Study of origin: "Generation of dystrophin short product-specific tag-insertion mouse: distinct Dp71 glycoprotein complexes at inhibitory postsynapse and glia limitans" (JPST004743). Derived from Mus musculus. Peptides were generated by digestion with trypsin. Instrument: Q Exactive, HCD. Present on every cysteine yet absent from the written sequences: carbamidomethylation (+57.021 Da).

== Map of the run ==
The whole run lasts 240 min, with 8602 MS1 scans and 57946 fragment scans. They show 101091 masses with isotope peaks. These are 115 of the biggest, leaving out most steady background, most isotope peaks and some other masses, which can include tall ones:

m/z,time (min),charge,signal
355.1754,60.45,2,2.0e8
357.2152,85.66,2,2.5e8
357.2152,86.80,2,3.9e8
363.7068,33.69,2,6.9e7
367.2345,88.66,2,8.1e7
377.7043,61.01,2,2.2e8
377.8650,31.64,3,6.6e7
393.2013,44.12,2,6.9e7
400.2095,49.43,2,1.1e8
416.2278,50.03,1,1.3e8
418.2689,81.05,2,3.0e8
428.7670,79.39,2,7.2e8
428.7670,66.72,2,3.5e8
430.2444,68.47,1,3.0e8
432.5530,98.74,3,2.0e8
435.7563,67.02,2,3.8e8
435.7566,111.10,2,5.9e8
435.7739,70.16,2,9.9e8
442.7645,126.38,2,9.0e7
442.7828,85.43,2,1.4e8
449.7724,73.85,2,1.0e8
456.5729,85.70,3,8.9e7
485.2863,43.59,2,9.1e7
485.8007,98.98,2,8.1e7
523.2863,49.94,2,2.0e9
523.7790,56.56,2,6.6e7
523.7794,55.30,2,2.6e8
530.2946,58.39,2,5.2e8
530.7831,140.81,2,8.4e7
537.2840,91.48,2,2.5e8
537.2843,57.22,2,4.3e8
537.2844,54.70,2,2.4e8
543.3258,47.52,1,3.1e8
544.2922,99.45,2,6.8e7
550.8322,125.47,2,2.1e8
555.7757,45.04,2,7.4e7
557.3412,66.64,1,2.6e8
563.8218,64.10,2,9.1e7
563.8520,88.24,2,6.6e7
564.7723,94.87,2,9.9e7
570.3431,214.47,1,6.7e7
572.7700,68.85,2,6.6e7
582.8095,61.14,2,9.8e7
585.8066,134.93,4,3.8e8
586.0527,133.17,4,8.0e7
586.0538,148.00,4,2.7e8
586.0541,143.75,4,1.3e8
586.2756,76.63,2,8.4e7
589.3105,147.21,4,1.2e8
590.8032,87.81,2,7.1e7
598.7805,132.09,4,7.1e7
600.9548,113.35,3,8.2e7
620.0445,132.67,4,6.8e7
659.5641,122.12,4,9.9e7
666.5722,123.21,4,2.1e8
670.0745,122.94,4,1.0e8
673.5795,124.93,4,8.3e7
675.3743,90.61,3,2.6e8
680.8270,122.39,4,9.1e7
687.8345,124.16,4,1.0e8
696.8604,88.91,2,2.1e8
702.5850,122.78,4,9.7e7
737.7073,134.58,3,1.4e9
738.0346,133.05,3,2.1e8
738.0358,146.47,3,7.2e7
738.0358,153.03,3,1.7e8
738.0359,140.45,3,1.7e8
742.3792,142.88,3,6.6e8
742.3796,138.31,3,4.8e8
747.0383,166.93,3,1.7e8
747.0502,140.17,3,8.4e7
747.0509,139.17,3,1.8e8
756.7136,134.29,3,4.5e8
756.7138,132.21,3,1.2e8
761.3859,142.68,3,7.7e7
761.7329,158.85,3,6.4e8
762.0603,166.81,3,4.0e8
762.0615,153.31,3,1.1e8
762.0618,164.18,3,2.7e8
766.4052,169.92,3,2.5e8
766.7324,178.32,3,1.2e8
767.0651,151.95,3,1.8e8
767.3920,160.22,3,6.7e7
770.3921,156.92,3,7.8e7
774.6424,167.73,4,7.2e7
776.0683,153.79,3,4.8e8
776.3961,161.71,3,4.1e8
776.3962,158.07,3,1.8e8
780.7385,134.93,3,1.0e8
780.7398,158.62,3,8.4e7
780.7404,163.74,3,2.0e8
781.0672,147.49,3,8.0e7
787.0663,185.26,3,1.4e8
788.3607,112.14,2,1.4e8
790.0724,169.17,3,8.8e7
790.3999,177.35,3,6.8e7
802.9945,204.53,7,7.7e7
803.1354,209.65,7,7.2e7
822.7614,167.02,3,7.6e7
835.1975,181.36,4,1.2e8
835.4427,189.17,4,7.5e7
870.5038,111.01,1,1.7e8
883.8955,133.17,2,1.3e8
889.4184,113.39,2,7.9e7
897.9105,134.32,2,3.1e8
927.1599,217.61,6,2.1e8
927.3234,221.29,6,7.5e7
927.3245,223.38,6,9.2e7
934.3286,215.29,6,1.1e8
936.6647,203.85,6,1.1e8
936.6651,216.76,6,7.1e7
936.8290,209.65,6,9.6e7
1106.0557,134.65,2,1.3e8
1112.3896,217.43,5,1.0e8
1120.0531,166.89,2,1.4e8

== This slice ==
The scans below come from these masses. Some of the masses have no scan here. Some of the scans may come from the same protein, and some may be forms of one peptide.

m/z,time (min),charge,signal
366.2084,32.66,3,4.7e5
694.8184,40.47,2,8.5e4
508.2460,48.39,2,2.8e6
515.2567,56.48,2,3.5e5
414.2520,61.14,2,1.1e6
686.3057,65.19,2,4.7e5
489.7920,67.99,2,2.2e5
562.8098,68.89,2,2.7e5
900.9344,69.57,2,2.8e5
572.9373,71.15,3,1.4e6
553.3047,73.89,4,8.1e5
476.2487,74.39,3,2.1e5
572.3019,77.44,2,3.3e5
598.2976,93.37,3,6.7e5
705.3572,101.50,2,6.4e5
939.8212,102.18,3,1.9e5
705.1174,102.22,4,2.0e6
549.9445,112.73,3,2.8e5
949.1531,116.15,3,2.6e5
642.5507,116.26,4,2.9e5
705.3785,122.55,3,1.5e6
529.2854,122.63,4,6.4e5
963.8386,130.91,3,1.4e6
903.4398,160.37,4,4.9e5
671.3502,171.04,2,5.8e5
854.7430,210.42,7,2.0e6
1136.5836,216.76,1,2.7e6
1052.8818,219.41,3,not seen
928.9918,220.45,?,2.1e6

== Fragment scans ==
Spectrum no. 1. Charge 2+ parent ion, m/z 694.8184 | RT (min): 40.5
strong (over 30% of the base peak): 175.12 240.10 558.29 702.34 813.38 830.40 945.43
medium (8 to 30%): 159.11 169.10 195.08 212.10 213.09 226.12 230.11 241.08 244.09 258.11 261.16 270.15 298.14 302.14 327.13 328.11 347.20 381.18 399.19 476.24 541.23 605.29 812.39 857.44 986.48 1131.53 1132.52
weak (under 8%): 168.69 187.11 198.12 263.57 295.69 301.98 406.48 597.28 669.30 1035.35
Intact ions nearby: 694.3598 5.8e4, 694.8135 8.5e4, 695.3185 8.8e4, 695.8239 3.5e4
Proposed peptides:
1. QESVDQPEETAR (prob. 0.99)
Protein: Spectrin beta chain (Sptbn4, E9PX29)
Fragment matches:
175.12,y1
347.20,y3
476.24,y4
605.29,y5
702.34,y6
830.40,y7
945.43,y8
1131.53,y10
258.11,b2
812.39,y7-H2O
813.38,y7-NH3
240.10,b2-H2O
241.08,b2-NH3
327.13,b3-H2O
328.11,b3-NH3
541.23,b5-H2O
230.11,a2
159.11,internal-SV-CO
169.10,internal-SV-H2O
187.11,internal-SV
198.12,internal-QP-CO
226.12,internal-QP
244.09,internal-DQ
302.14,internal-SVD

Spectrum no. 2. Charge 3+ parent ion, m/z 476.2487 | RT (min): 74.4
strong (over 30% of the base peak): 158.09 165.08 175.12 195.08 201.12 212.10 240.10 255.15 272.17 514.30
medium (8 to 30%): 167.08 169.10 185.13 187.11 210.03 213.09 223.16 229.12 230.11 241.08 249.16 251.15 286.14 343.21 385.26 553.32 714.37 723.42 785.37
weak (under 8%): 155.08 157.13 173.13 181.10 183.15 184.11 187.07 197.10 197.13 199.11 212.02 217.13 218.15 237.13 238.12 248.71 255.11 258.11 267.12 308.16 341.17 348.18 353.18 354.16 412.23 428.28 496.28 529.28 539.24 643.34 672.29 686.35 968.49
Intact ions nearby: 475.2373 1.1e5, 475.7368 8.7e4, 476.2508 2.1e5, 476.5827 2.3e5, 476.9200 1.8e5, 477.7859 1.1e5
Proposed peptides:
1. QELADRAEELPR (prob. 0.99)
Protein: Spectrin beta chain (Sptbn4, E9PX29)
Fragment matches:
175.12,y1
272.17,y2
385.26,y3
514.30,y4
643.34,y5
714.37,y6
258.11,b2
158.09,y1-NH3
255.15,y2-NH3
496.28,y4-H2O
968.49,y8-NH3
240.10,b2-H2O
241.08,b2-NH3
353.18,b3-H2O
354.16,b3-NH3
539.24,b5-H2O
348.18,b6-H2O++
230.11,a2
157.13,internal-LA-CO
185.13,internal-LA
187.07,internal-AD

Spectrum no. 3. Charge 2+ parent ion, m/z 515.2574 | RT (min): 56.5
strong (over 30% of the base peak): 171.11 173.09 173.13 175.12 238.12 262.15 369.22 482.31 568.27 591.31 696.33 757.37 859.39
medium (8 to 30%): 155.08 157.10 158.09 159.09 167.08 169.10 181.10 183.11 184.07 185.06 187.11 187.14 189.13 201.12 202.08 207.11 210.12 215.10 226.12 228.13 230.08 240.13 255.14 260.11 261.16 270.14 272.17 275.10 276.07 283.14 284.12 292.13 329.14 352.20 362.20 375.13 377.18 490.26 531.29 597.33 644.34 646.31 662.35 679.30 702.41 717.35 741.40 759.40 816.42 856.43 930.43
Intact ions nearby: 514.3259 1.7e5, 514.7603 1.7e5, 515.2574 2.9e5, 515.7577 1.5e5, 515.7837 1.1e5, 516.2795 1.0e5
Proposed peptides:
1. VAYQSYE[+14.0157]R (prob. 0.75)
2. VAYQSYER[+14.0157] (prob. 0.10)
Protein: Transmembrane and coiled-coil domains protein 2 (Tmcc2, Q80W04)
Fragment matches under the best match:
175.12,y1
568.27,y4
696.33,y5
859.39,y6
930.43,y7
171.11,b2
158.09,y1-NH3
679.30,y5-NH3

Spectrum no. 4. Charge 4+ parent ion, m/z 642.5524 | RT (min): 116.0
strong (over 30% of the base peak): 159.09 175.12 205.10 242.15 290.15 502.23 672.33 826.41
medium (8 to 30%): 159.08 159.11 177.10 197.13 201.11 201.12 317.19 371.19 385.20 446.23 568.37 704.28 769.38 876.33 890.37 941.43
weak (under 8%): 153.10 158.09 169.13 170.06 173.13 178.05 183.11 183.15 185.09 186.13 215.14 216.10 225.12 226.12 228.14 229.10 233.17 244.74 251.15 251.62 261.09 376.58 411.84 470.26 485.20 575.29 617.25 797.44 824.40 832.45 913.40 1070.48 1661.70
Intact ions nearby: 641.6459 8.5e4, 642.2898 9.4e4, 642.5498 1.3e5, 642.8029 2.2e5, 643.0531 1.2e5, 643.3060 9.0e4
Proposed peptides:
1. FGSADNIAHLKDPMEDGPPEEAAR (prob. 0.90)
Protein: Transmembrane and coiled-coil domains protein 2 (Tmcc2, Q80W04)
Fragment matches:
175.12,y1
317.19,y3
446.23,y4
575.29,y5
672.33,y6
769.38,y7
385.20,y7++
826.41,y8
941.43,y9
1070.48,y10
205.10,b2
913.40,b9
158.09,y1-NH3
177.10,a2
216.10,internal-GSA

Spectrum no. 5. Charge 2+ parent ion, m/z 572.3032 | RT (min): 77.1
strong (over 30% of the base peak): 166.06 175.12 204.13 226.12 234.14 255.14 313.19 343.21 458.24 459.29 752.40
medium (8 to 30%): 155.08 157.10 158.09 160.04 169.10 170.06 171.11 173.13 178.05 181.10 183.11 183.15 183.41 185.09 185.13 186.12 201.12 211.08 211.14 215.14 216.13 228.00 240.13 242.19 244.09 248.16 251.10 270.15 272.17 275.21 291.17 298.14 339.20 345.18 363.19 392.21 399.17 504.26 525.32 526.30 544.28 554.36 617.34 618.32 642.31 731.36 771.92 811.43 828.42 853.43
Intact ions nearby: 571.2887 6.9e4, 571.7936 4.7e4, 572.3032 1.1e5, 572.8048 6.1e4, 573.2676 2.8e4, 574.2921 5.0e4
Proposed peptides:
1. [+27.9949]-IDRLPETSGK (prob. 0.30)
Protein: Spectrin beta chain (Sptbn4, E9PX29), if the peptide is right
Fragment matches:
204.13,y2
291.17,y3
392.21,y4
618.32,y6
526.30,b4
752.40,b6
853.43,b7
186.12,y2-H2O

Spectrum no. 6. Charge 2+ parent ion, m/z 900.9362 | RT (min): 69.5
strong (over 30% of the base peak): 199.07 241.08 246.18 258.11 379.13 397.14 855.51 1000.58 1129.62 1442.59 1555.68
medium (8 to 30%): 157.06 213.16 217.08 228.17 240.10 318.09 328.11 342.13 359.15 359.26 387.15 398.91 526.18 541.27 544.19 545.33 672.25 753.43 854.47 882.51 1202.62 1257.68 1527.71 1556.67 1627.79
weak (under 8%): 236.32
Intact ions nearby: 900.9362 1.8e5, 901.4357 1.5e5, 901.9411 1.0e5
Proposed peptides:
1. [-17.0265]-QESSEQETPTRGELVK (prob. 0.99)
Protein: Spectrin beta chain (Sptbn4, E9PX29)
Fragment matches:
246.18,y2
359.26,y3
545.33,y5
1000.58,y9
1129.62,y10
1257.68,y11
241.08,b2
328.11,b3
544.19,b5
672.25,b6
1442.59,b13
1555.68,b14
228.17,y2-H2O
882.51,y8-NH3
397.14,b4-H2O
526.18,b5-H2O
199.07,internal-ES-H2O
213.16,internal-LV
217.08,internal-ES
240.10,internal-EQ-H2O
258.11,internal-EQ
359.15,internal-QET
541.27,internal-PTRGE

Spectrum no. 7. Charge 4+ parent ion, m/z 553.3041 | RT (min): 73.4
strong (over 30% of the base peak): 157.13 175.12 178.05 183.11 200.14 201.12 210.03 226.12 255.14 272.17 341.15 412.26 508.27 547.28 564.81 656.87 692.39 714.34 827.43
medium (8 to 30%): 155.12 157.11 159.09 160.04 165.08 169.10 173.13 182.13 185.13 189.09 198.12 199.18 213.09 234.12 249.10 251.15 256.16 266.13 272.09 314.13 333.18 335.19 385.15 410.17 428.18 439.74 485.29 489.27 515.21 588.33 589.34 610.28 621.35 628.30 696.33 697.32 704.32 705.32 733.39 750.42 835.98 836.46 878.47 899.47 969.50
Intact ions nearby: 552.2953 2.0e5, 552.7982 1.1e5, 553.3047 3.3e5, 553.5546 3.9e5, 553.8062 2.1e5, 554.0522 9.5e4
Proposed peptides:
1. KAPQDSSLAAILHQHQGRPR (prob. 0.99)
Protein: Transmembrane and coiled-coil domains protein 2 (Tmcc2, Q80W04)
Fragment matches:
175.12,y1
272.17,y2
485.29,y4
750.42,y6
878.47,y7
439.74,y7++
508.27,y8++
564.81,y9++
621.35,y10++
656.87,y11++
692.39,y12++
835.98,y15++
200.14,b2
714.34,b7
827.43,b8
969.50,b10
157.11,y1-H2O
255.14,y2-NH3
733.39,y6-NH3
182.13,b2-H2O
183.11,b2-NH3
610.28,b6-NH3
696.33,b7-H2O
697.32,b7-NH3
589.34,b12-H2O++
157.13,internal-LA-CO
169.10,internal-AP
173.13,internal-SL-CO
185.13,internal-LA
198.12,internal-PQ-CO
201.12,internal-SL
226.12,internal-PQ
251.15,internal-LH
256.16,internal-LAA
266.13,internal-HQ
341.15,internal-PQD
428.18,internal-PQDS
515.21,internal-PQDSS
628.30,internal-PQDSSL

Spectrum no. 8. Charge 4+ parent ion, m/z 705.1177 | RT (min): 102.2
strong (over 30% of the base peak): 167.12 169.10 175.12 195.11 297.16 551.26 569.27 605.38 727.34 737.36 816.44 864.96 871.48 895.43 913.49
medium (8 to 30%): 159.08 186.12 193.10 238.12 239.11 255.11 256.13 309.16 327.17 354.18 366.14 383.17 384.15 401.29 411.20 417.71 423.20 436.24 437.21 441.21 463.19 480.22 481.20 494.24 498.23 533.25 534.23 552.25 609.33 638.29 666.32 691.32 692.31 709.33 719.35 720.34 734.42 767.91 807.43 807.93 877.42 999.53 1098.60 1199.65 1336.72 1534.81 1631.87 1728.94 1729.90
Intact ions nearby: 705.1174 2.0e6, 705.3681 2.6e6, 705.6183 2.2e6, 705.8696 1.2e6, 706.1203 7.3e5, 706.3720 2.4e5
Proposed peptides:
1. SAPAQGGSAPAPPPPPTHTVQHEGFLLR (prob. 0.99)
Protein: Spectrin beta chain (Sptbn4, E9PX29)
Fragment matches:
175.12,y1
401.29,y3
605.38,y5
734.42,y6
871.48,y7
436.24,y7++
999.53,y8
1098.60,y9
1199.65,y10
1336.72,y11
1534.81,y13
767.91,y13++
1631.87,y14
816.44,y14++
864.96,y15++
913.49,y16++
609.33,y16+++
159.08,b2
256.13,b3
327.17,b4
569.27,b7
727.34,b9
895.43,b11
807.43,y14-H2O++
807.93,y14-NH3++
238.12,b3-H2O
309.16,b4-H2O
437.21,b5-H2O
494.24,b6-H2O
551.26,b7-H2O
638.29,b8-H2O
709.33,b9-H2O
877.42,b11-H2O
167.12,internal-PP-CO
169.10,internal-AP
195.11,internal-PP
239.11,internal-TH
297.16,internal-PAQ
354.18,internal-PAQG
411.20,internal-PAQGG
498.23,internal-PAQGGS

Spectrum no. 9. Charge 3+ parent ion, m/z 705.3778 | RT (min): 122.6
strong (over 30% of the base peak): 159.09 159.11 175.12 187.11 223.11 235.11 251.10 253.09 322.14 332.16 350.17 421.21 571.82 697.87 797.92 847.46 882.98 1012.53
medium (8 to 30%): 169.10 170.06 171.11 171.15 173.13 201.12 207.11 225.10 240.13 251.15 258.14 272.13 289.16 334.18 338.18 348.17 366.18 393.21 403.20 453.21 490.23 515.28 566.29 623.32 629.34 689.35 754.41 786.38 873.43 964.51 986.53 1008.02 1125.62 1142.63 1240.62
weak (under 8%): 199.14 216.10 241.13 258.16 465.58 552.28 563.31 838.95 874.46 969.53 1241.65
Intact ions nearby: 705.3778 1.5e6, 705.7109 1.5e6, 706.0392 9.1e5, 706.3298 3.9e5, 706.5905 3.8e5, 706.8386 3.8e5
Proposed peptides:
1. VSYAVSLHDLPARPTAFNR (prob. 0.99)
Protein: Transmembrane and coiled-coil domains protein 2 (Tmcc2, Q80W04)
Fragment matches:
175.12,y1
289.16,y2
515.28,y9++
571.82,y10++
629.34,y11++
697.87,y12++
754.41,y13++
797.92,y14++
847.46,y15++
882.98,y16++
964.51,y17++
1008.02,y18++
187.11,b2
350.17,b3
421.21,b4
272.13,y2-NH3
1012.53,y9-NH3
1125.62,y10-NH3
563.31,y10-NH3++
689.35,y12-NH3++
838.95,y15-NH3++
874.46,y16-NH3++
169.10,b2-H2O
332.16,b3-H2O
403.20,b4-H2O
159.11,a2
393.21,a4
171.11,internal-AV
173.13,internal-SL-CO
201.12,internal-SL
207.11,internal-YA-CO
223.11,internal-SY-CO
225.10,internal-HD-CO
235.11,internal-YA
240.13,internal-AVS-H2O
251.10,internal-SY
251.15,internal-LH
253.09,internal-HD
258.14,internal-AVS
322.14,internal-SYA
334.18,internal-YAV
338.18,internal-SLH
366.18,internal-LHD
453.21,internal-SLHD

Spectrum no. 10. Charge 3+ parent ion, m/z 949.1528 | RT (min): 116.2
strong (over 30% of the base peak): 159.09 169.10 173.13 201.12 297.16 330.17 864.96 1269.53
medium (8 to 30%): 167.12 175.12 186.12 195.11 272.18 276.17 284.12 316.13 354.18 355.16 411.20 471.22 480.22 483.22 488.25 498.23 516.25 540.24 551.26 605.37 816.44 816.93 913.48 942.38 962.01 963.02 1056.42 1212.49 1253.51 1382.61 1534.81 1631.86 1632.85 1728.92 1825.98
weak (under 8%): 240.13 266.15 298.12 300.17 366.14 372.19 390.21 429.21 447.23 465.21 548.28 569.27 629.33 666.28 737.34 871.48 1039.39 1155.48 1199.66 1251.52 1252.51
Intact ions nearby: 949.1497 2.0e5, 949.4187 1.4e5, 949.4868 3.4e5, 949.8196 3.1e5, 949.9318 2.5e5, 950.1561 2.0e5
Proposed peptides:
1. [+27.9949]-SAPAQGGSAPAPPPPPTHTVQHEGFLLR (prob. 0.40)
Protein: Spectrin beta chain (Sptbn4, E9PX29), if the peptide is right
Fragment matches:
175.12,y1
605.37,y5
871.48,y7
1199.66,y10
1534.81,y13
1631.86,y14
816.44,y14++
1728.92,y15
864.96,y15++
1825.98,y16
913.48,y16++
962.01,y17++
284.12,b3
355.16,b4
483.22,b5
540.24,b6
465.21,b5-H2O
666.28,b8-H2O
240.13,internal-APA
266.15,internal-PAP
297.16,internal-PAQ
354.18,internal-PAQG
411.20,internal-PAQGG
498.23,internal-PAQGGS

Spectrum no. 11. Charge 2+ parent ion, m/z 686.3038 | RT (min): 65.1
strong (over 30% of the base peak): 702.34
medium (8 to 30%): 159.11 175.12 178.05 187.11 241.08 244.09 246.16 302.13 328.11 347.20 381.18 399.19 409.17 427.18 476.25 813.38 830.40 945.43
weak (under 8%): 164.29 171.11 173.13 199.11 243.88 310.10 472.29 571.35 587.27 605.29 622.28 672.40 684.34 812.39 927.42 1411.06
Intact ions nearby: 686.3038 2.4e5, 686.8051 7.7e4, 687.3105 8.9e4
Compared with scan 1, the neutral mass is about 17.03 Da lighter. The peaks in common include scan 1's y1, y3, y4, y5, y6, y7 and y8. Moved by the same mass: scan 1's b2 to 241.08.
Proposed peptides:
1. [-17.0265]-QESVDQPEETAR (prob. 0.99)
Protein: Spectrin beta chain (Sptbn4, E9PX29)
Fragment matches:
175.12,y1
246.16,y2
347.20,y3
476.25,y4
605.29,y5
702.34,y6
830.40,y7
945.43,y8
241.08,b2
328.11,b3
427.18,b4
587.27,y5-H2O
812.39,y7-H2O
813.38,y7-NH3
927.42,y8-H2O
622.28,y11-NH3++
310.10,b3-H2O
409.17,b4-H2O
399.19,a4
159.11,internal-SV-CO
187.11,internal-SV
244.09,internal-DQ
302.13,internal-SVD

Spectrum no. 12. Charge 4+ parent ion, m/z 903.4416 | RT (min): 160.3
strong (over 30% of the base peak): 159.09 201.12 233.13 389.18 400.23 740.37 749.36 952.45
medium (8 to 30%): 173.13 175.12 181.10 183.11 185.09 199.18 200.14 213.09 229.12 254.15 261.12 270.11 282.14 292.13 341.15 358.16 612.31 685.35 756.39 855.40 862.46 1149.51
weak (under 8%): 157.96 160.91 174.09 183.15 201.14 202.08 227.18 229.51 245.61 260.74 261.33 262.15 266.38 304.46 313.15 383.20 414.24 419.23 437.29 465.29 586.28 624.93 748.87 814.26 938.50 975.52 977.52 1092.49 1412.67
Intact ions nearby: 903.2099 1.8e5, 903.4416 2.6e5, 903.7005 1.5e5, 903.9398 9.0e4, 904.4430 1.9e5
Proposed peptides:
1. GDKGDLVALSLPSGPGHGDSDGPISLDVPDGAPDPQR selected as M+2 (prob. 0.90)
Protein: Transmembrane and coiled-coil domains protein 2 (Tmcc2, Q80W04)
Fragment matches:
175.12,y1
400.23,y3
612.31,y5
740.37,y7
855.40,y8
952.45,y9
586.28,b6
685.35,b7
756.39,b8
383.20,y3-NH3
1149.51,y11-NH3
1092.49,y22-H2O++
341.15,b4-NH3
938.50,b10-H2O
270.11,internal-DGP

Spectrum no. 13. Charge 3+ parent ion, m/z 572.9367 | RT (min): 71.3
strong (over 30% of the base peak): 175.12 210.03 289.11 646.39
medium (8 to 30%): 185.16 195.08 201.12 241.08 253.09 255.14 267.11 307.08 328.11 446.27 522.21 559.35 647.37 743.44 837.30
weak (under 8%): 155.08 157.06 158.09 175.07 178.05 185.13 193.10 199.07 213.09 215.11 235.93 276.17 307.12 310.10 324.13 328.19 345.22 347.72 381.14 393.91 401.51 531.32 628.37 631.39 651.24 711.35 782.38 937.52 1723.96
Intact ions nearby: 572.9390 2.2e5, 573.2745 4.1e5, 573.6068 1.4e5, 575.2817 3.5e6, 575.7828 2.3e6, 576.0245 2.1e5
Proposed peptides:
1. [-17.0265]-QESADHEGPHSLTLGR (prob. 0.99)
Protein: Spectrin beta chain (Sptbn4, E9PX29)
Fragment matches:
175.12,y1
345.22,y3
446.27,y4
559.35,y5
646.39,y6
937.52,y9
241.08,b2
328.11,b3
651.24,b6
837.30,b8
158.09,y1-NH3
215.11,y2-NH3
628.37,y6-H2O
310.10,b3-H2O
381.14,b4-H2O
213.09,a2
324.13,internal-ADH

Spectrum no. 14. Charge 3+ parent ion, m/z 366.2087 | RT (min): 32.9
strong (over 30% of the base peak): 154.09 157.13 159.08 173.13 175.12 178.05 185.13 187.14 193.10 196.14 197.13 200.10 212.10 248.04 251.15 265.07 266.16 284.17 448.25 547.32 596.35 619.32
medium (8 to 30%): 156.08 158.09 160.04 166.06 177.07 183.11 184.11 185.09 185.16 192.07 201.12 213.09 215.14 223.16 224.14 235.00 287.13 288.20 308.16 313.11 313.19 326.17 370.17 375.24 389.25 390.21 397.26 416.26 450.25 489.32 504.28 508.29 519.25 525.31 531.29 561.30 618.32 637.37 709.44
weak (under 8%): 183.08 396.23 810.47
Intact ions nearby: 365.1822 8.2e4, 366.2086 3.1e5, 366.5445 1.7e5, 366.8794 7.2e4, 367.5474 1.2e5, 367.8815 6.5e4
Proposed peptides:
1. SAQTIAQLHK (prob. 0.99)
Protein: Transmembrane and coiled-coil domains protein 2 (Tmcc2, Q80W04)
Fragment matches:
284.17,y2
397.26,y3
525.31,y4
596.35,y5
709.44,y6
810.47,y7
159.08,b2
287.13,b3
266.16,y2-H2O
508.29,y4-NH3
370.17,b4-H2O

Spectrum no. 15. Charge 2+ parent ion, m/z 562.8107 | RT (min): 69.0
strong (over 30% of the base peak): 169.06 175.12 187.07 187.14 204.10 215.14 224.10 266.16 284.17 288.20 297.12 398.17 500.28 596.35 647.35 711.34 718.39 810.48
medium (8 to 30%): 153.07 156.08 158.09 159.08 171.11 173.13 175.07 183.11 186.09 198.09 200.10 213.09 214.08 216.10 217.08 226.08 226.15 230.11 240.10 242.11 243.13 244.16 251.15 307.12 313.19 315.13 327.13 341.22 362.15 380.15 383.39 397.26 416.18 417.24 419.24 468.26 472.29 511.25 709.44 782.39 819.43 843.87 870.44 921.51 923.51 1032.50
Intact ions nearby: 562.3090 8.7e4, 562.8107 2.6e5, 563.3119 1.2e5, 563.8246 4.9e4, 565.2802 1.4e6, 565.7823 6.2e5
Relative to scan 14, the neutral mass is about 28.00 Da heavier. Shared peaks include scan 14's y2, y3, y5, y6 and y7. Moved by the same mass: that scan's b3 to 315.13.
Proposed peptides:
1. S[+27.9949]AQTIAQLHK (prob. 0.55)
2. [+27.9949]-SAQTIAQLHK (prob. 0.30)
Protein: Transmembrane and coiled-coil domains protein 2 (Tmcc2, Q80W04)
Fragment matches under the best match:
284.17,y2
397.26,y3
596.35,y5
709.44,y6
810.48,y7
187.07,b2
315.13,b3
416.18,b4
266.16,y2-H2O
921.51,y8-NH3
169.06,b2-H2O
297.12,b3-H2O
398.17,b4-H2O
511.25,b5-H2O
159.08,a2
313.19,internal-IAQ

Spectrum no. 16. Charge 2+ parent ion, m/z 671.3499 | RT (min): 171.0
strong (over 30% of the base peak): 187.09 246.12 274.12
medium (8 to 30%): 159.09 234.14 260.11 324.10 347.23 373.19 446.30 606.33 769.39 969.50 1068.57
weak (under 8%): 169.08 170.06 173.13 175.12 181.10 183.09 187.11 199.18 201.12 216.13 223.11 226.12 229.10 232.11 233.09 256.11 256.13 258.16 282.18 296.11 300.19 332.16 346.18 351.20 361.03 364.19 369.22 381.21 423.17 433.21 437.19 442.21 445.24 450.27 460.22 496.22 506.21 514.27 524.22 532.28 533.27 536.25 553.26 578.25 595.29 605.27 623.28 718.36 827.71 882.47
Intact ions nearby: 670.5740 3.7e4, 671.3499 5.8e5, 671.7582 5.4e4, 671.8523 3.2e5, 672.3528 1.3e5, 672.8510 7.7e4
Proposed peptides:
1. SWVSLYCVLSK (prob. 0.99)
Protein: Spectrin beta chain (Sptbn4, E9PX29)
Fragment matches:
234.14,y2
347.23,y3
446.30,y4
769.39,y6
882.47,y7
969.50,y8
1068.57,y9
274.12,b2
373.19,b3
460.22,b4
216.13,y2-H2O
256.11,b2-H2O
442.21,b4-H2O
718.36,b6-H2O
246.12,a2
173.13,internal-SL-CO
187.11,internal-VS
201.12,internal-SL
232.11,internal-CV-CO
260.11,internal-CV
282.18,internal-VSL-H2O
296.11,internal-YC-CO
300.19,internal-VSL
324.10,internal-YC
346.18,internal-SLY-H2O
364.19,internal-SLY
423.17,internal-YCV
437.19,internal-LYC
524.22,internal-SLYC
536.25,internal-LYCV
159.09,immonium W

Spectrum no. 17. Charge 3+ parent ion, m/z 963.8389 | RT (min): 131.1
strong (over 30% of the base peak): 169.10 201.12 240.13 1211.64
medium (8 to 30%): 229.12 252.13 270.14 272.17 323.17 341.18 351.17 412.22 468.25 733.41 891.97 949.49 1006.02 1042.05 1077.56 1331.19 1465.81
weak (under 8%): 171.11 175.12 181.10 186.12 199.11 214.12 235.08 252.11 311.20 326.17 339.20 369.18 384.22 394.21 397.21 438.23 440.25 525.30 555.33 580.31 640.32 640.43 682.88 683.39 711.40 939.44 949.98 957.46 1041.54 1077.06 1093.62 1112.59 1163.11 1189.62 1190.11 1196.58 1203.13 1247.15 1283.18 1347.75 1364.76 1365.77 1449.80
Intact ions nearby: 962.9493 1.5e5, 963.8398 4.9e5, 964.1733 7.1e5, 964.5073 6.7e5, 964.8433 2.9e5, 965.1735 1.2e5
Proposed peptides:
1. VEPAAPTAAALDTTDTPGTPAATELVRPR (prob. 0.99)
Protein: Spectrin beta chain (Sptbn4, E9PX29)
Fragment matches:
175.12,y1
272.17,y2
640.43,y5
555.33,y10++
1364.76,y13
682.88,y13++
1465.81,y14
733.41,y14++
891.97,y17++
949.49,y18++
1006.02,y19++
1041.54,y20++
1077.06,y21++
1163.11,y23++
1211.64,y24++
1247.15,y25++
1331.19,y27++
229.12,b2
326.17,b3
397.21,b4
468.25,b5
1347.75,y13-NH3
1203.13,y24-NH3++
201.12,a2
440.25,a5
169.10,internal-PA
171.11,internal-PT-CO
181.10,internal-PT-H2O
199.11,internal-PT
214.12,internal-AAA
240.13,internal-PAA
252.13,internal-APT-H2O
270.14,internal-APT
341.18,internal-AAPT
369.18,internal-EPAA
412.22,internal-PTAAA
438.23,internal-PAAPT
525.30,internal-PTAAAL
683.39,y13++ 13C
1077.56,y21++ 13C
1365.77,y13 13C

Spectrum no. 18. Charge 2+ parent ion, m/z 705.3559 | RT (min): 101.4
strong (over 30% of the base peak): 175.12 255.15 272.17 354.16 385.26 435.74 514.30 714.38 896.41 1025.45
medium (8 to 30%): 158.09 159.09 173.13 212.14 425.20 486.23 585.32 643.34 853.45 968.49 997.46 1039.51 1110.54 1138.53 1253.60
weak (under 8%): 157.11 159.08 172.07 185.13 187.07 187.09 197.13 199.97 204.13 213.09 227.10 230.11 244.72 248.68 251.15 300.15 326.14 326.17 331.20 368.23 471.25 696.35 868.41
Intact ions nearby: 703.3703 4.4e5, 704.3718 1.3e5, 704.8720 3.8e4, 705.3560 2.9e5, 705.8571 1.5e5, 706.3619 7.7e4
Against scan 2, the neutral mass is about 17.03 Da lighter. Recurring here: scan 2's y1, y2, y3, y4, y5 and y6.
Proposed peptides:
1. [-17.0265]-QELADRAEELPR (prob. 0.99)
Protein: Spectrin beta chain (Sptbn4, E9PX29)
Fragment matches:
175.12,y1
272.17,y2
385.26,y3
514.30,y4
643.34,y5
714.38,y6
435.74,y7++
585.32,y10++
354.16,b3
425.20,b4
896.41,b8
1025.45,b9
1138.53,b10
157.11,y1-H2O
158.09,y1-NH3
255.15,y2-NH3
368.23,y3-NH3
853.45,y7-NH3
968.49,y8-NH3
1039.51,y9-NH3
213.09,a2
326.17,a3
997.46,a9
1110.54,a10
696.35,precursor-H2O++
185.13,internal-LA
187.07,internal-AD
300.15,internal-LAD
486.23,internal-RAEE

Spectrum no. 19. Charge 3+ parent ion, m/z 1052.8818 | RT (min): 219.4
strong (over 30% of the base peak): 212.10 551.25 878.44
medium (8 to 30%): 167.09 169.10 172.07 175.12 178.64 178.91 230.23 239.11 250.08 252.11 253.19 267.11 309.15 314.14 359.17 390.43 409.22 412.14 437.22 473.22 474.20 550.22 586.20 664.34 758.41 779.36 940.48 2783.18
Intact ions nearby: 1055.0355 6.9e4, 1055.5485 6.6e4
Proposed peptides: unknown

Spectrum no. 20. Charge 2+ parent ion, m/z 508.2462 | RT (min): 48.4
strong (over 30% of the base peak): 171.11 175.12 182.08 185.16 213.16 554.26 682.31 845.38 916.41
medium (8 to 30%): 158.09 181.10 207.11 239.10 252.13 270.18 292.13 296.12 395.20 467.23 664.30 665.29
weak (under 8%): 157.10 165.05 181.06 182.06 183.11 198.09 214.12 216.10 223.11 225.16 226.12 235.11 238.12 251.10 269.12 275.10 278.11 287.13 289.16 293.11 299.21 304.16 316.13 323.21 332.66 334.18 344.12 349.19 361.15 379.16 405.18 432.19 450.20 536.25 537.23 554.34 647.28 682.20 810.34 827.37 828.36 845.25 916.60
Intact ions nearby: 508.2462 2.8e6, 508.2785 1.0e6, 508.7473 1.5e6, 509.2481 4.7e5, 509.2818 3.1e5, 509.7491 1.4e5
Proposed peptides:
1. VAYQSYER (prob. 0.99)
Protein: Transmembrane and coiled-coil domains protein 2 (Tmcc2, Q80W04)
Fragment matches:
175.12,y1
304.16,y2
467.23,y3
554.26,y4
682.31,y5
845.38,y6
916.41,y7
171.11,b2
334.18,b3
158.09,y1-NH3
287.13,y2-NH3
450.20,y3-NH3
536.25,y4-H2O
537.23,y4-NH3
664.30,y5-H2O
665.29,y5-NH3
332.66,y5-H2O++
827.37,y6-H2O
828.36,y6-NH3
198.09,internal-QS-H2O
207.11,internal-AY-CO
216.10,internal-QS
223.11,internal-SY-CO
235.11,internal-AY
251.10,internal-SY
275.10,internal-YE-H2O
292.13,internal-YQ
293.11,internal-YE
361.15,internal-YQS-H2O
379.16,internal-YQS

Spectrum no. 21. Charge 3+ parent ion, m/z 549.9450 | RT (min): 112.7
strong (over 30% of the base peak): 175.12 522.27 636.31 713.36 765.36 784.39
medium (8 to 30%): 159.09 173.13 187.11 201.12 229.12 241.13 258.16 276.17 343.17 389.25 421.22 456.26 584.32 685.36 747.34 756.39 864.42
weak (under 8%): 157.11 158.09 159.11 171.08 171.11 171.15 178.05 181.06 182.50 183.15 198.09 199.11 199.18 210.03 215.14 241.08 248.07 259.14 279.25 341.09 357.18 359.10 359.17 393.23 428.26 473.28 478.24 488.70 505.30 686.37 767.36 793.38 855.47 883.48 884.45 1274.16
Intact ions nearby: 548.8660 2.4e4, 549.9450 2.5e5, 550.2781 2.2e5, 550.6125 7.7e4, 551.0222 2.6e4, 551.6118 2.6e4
Proposed peptides:
1. ARDIQEAVESCLTR (prob. 0.99)
Protein: Transmembrane and coiled-coil domains protein 2 (Tmcc2, Q80W04)
Fragment matches:
175.12,y1
276.17,y2
389.25,y3
636.31,y5
765.36,y6
864.42,y7
343.17,b3
456.26,b4
584.32,b5
713.36,b6
357.18,b6++
784.39,b7
883.48,b8
157.11,y1-H2O
158.09,y1-NH3
258.16,y2-H2O
259.14,y2-NH3
747.34,y6-H2O
428.26,a4
685.36,a6
855.47,a8
171.11,internal-AV
201.12,internal-DI-CO
215.14,internal-LT
229.12,internal-DI
248.07,internal-SC

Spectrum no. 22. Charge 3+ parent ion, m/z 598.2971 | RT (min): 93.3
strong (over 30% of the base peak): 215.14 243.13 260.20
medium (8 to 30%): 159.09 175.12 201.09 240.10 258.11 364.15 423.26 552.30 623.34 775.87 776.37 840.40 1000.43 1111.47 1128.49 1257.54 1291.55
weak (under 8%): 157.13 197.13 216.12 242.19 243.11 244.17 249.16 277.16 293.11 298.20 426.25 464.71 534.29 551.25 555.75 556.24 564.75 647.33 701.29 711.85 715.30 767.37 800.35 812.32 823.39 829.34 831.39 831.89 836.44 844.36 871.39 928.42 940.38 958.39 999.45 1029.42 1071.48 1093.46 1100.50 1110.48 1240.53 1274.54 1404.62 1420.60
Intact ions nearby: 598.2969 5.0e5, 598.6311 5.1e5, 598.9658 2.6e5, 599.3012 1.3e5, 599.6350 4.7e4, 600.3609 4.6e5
Proposed peptides:
1. IEQEARDDNVAEYLK (prob. 0.99)
Protein: Transmembrane and coiled-coil domains protein 2 (Tmcc2, Q80W04)
Fragment matches:
260.20,y2
423.26,y3
552.30,y4
623.34,y5
836.44,y7
647.33,y11++
711.85,y12++
775.87,y13++
840.40,y14++
243.13,b2
242.19,y2-H2O
534.29,y4-H2O
831.39,y14-H2O++
831.89,y14-NH3++
215.14,a2
201.09,internal-EA
240.10,internal-EQ-H2O
249.16,internal-YL-CO
258.11,internal-EQ
277.16,internal-YL
293.11,internal-EY
364.15,internal-AEY
776.37,y13++ 13C

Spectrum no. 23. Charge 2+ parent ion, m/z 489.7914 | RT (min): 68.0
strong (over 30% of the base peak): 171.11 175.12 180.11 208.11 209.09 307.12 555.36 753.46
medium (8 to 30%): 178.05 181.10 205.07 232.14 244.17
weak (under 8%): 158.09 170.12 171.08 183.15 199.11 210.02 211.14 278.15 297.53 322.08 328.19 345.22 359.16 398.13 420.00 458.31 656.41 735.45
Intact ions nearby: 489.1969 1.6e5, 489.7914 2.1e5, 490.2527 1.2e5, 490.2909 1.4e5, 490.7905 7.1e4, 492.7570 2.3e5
Proposed peptides:
1. QPPTPLLGR (prob. 0.99)
Protein: Spectrin beta chain (Sptbn4, E9PX29)
Fragment matches:
175.12,y1
232.14,y2
458.31,y4
555.36,y5
656.41,y6
753.46,y7
158.09,y1-NH3
735.45,y7-H2O
208.11,b2-H2O
209.09,b2-NH3
171.11,internal-LG
181.10,internal-PT-H2O
183.15,internal-PL-CO
199.11,internal-PT
211.14,internal-PL

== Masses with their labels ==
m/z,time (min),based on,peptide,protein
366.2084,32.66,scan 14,SAQTIAQLHK,Tmcc2
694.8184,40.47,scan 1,QESVDQPEETAR,Sptbn4
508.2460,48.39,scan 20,VAYQSYER,Tmcc2
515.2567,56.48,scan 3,VAYQSYE[+14.0157]R (site uncertain),Tmcc2
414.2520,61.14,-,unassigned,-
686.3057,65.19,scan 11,[-17.0265]-QESVDQPEETAR,Sptbn4
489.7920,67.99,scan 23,QPPTPLLGR,Sptbn4
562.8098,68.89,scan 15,S[+27.9949]AQTIAQLHK (site uncertain),Tmcc2
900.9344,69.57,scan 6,[-17.0265]-QESSEQETPTRGELVK,Sptbn4
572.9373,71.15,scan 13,[-17.0265]-QESADHEGPHSLTLGR,Sptbn4
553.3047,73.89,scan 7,KAPQDSSLAAILHQHQGRPR,Tmcc2
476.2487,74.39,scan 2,QELADRAEELPR,Sptbn4
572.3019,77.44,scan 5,[+27.9949]-IDRLPETSGK (only a guess),"Sptbn4, if the peptide is right"
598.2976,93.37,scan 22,IEQEARDDNVAEYLK,Tmcc2
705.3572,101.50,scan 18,[-17.0265]-QELADRAEELPR,Sptbn4
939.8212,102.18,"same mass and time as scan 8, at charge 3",SAPAQGGSAPAPPPPPTHTVQHEGFLLR,Sptbn4
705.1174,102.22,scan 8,SAPAQGGSAPAPPPPPTHTVQHEGFLLR,Sptbn4
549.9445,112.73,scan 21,ARDIQEAVESCLTR,Tmcc2
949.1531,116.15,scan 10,[+27.9949]-SAPAQGGSAPAPPPPPTHTVQHEGFLLR (only a guess),"Sptbn4, if the peptide is right"
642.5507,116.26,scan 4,FGSADNIAHLKDPMEDGPPEEAAR,Tmcc2
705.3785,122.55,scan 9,VSYAVSLHDLPARPTAFNR,Tmcc2
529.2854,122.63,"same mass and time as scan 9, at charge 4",VSYAVSLHDLPARPTAFNR,Tmcc2
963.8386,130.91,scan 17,VEPAAPTAAALDTTDTPGTPAATELVRPR,Sptbn4
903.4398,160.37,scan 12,GDKGDLVALSLPSGPGHGDSDGPISLDVPDGAPDPQR selected as M+2,Tmcc2
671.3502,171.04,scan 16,SWVSLYCVLSK,Sptbn4
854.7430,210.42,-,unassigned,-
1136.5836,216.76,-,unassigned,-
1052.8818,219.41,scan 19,unassigned,-
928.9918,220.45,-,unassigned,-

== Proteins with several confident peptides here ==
- Scans 1, 2, 6, 8, 11, 13, 16, 17, 18 and 23: 8 peptides of Spectrin beta chain (Sptbn4, E9PX29). These scans cover residues 2119-2127, 2198-2226, 2230-2241, 2248-2259, 2266-2281, 2299-2314, 2397-2424 and 2438-2448 of its 2561 residues. Scans 5 and 10 may belong here too.
- Scans 3, 4, 7, 9, 12, 14, 15, 20, 21 and 22: 8 peptides of Transmembrane and coiled-coil domains protein 2 (Tmcc2, Q80W04). These scans cover residues 132-150, 195-214, 245-281, 302-316, 340-349, 433-456 and 591-612 of its 706 residues.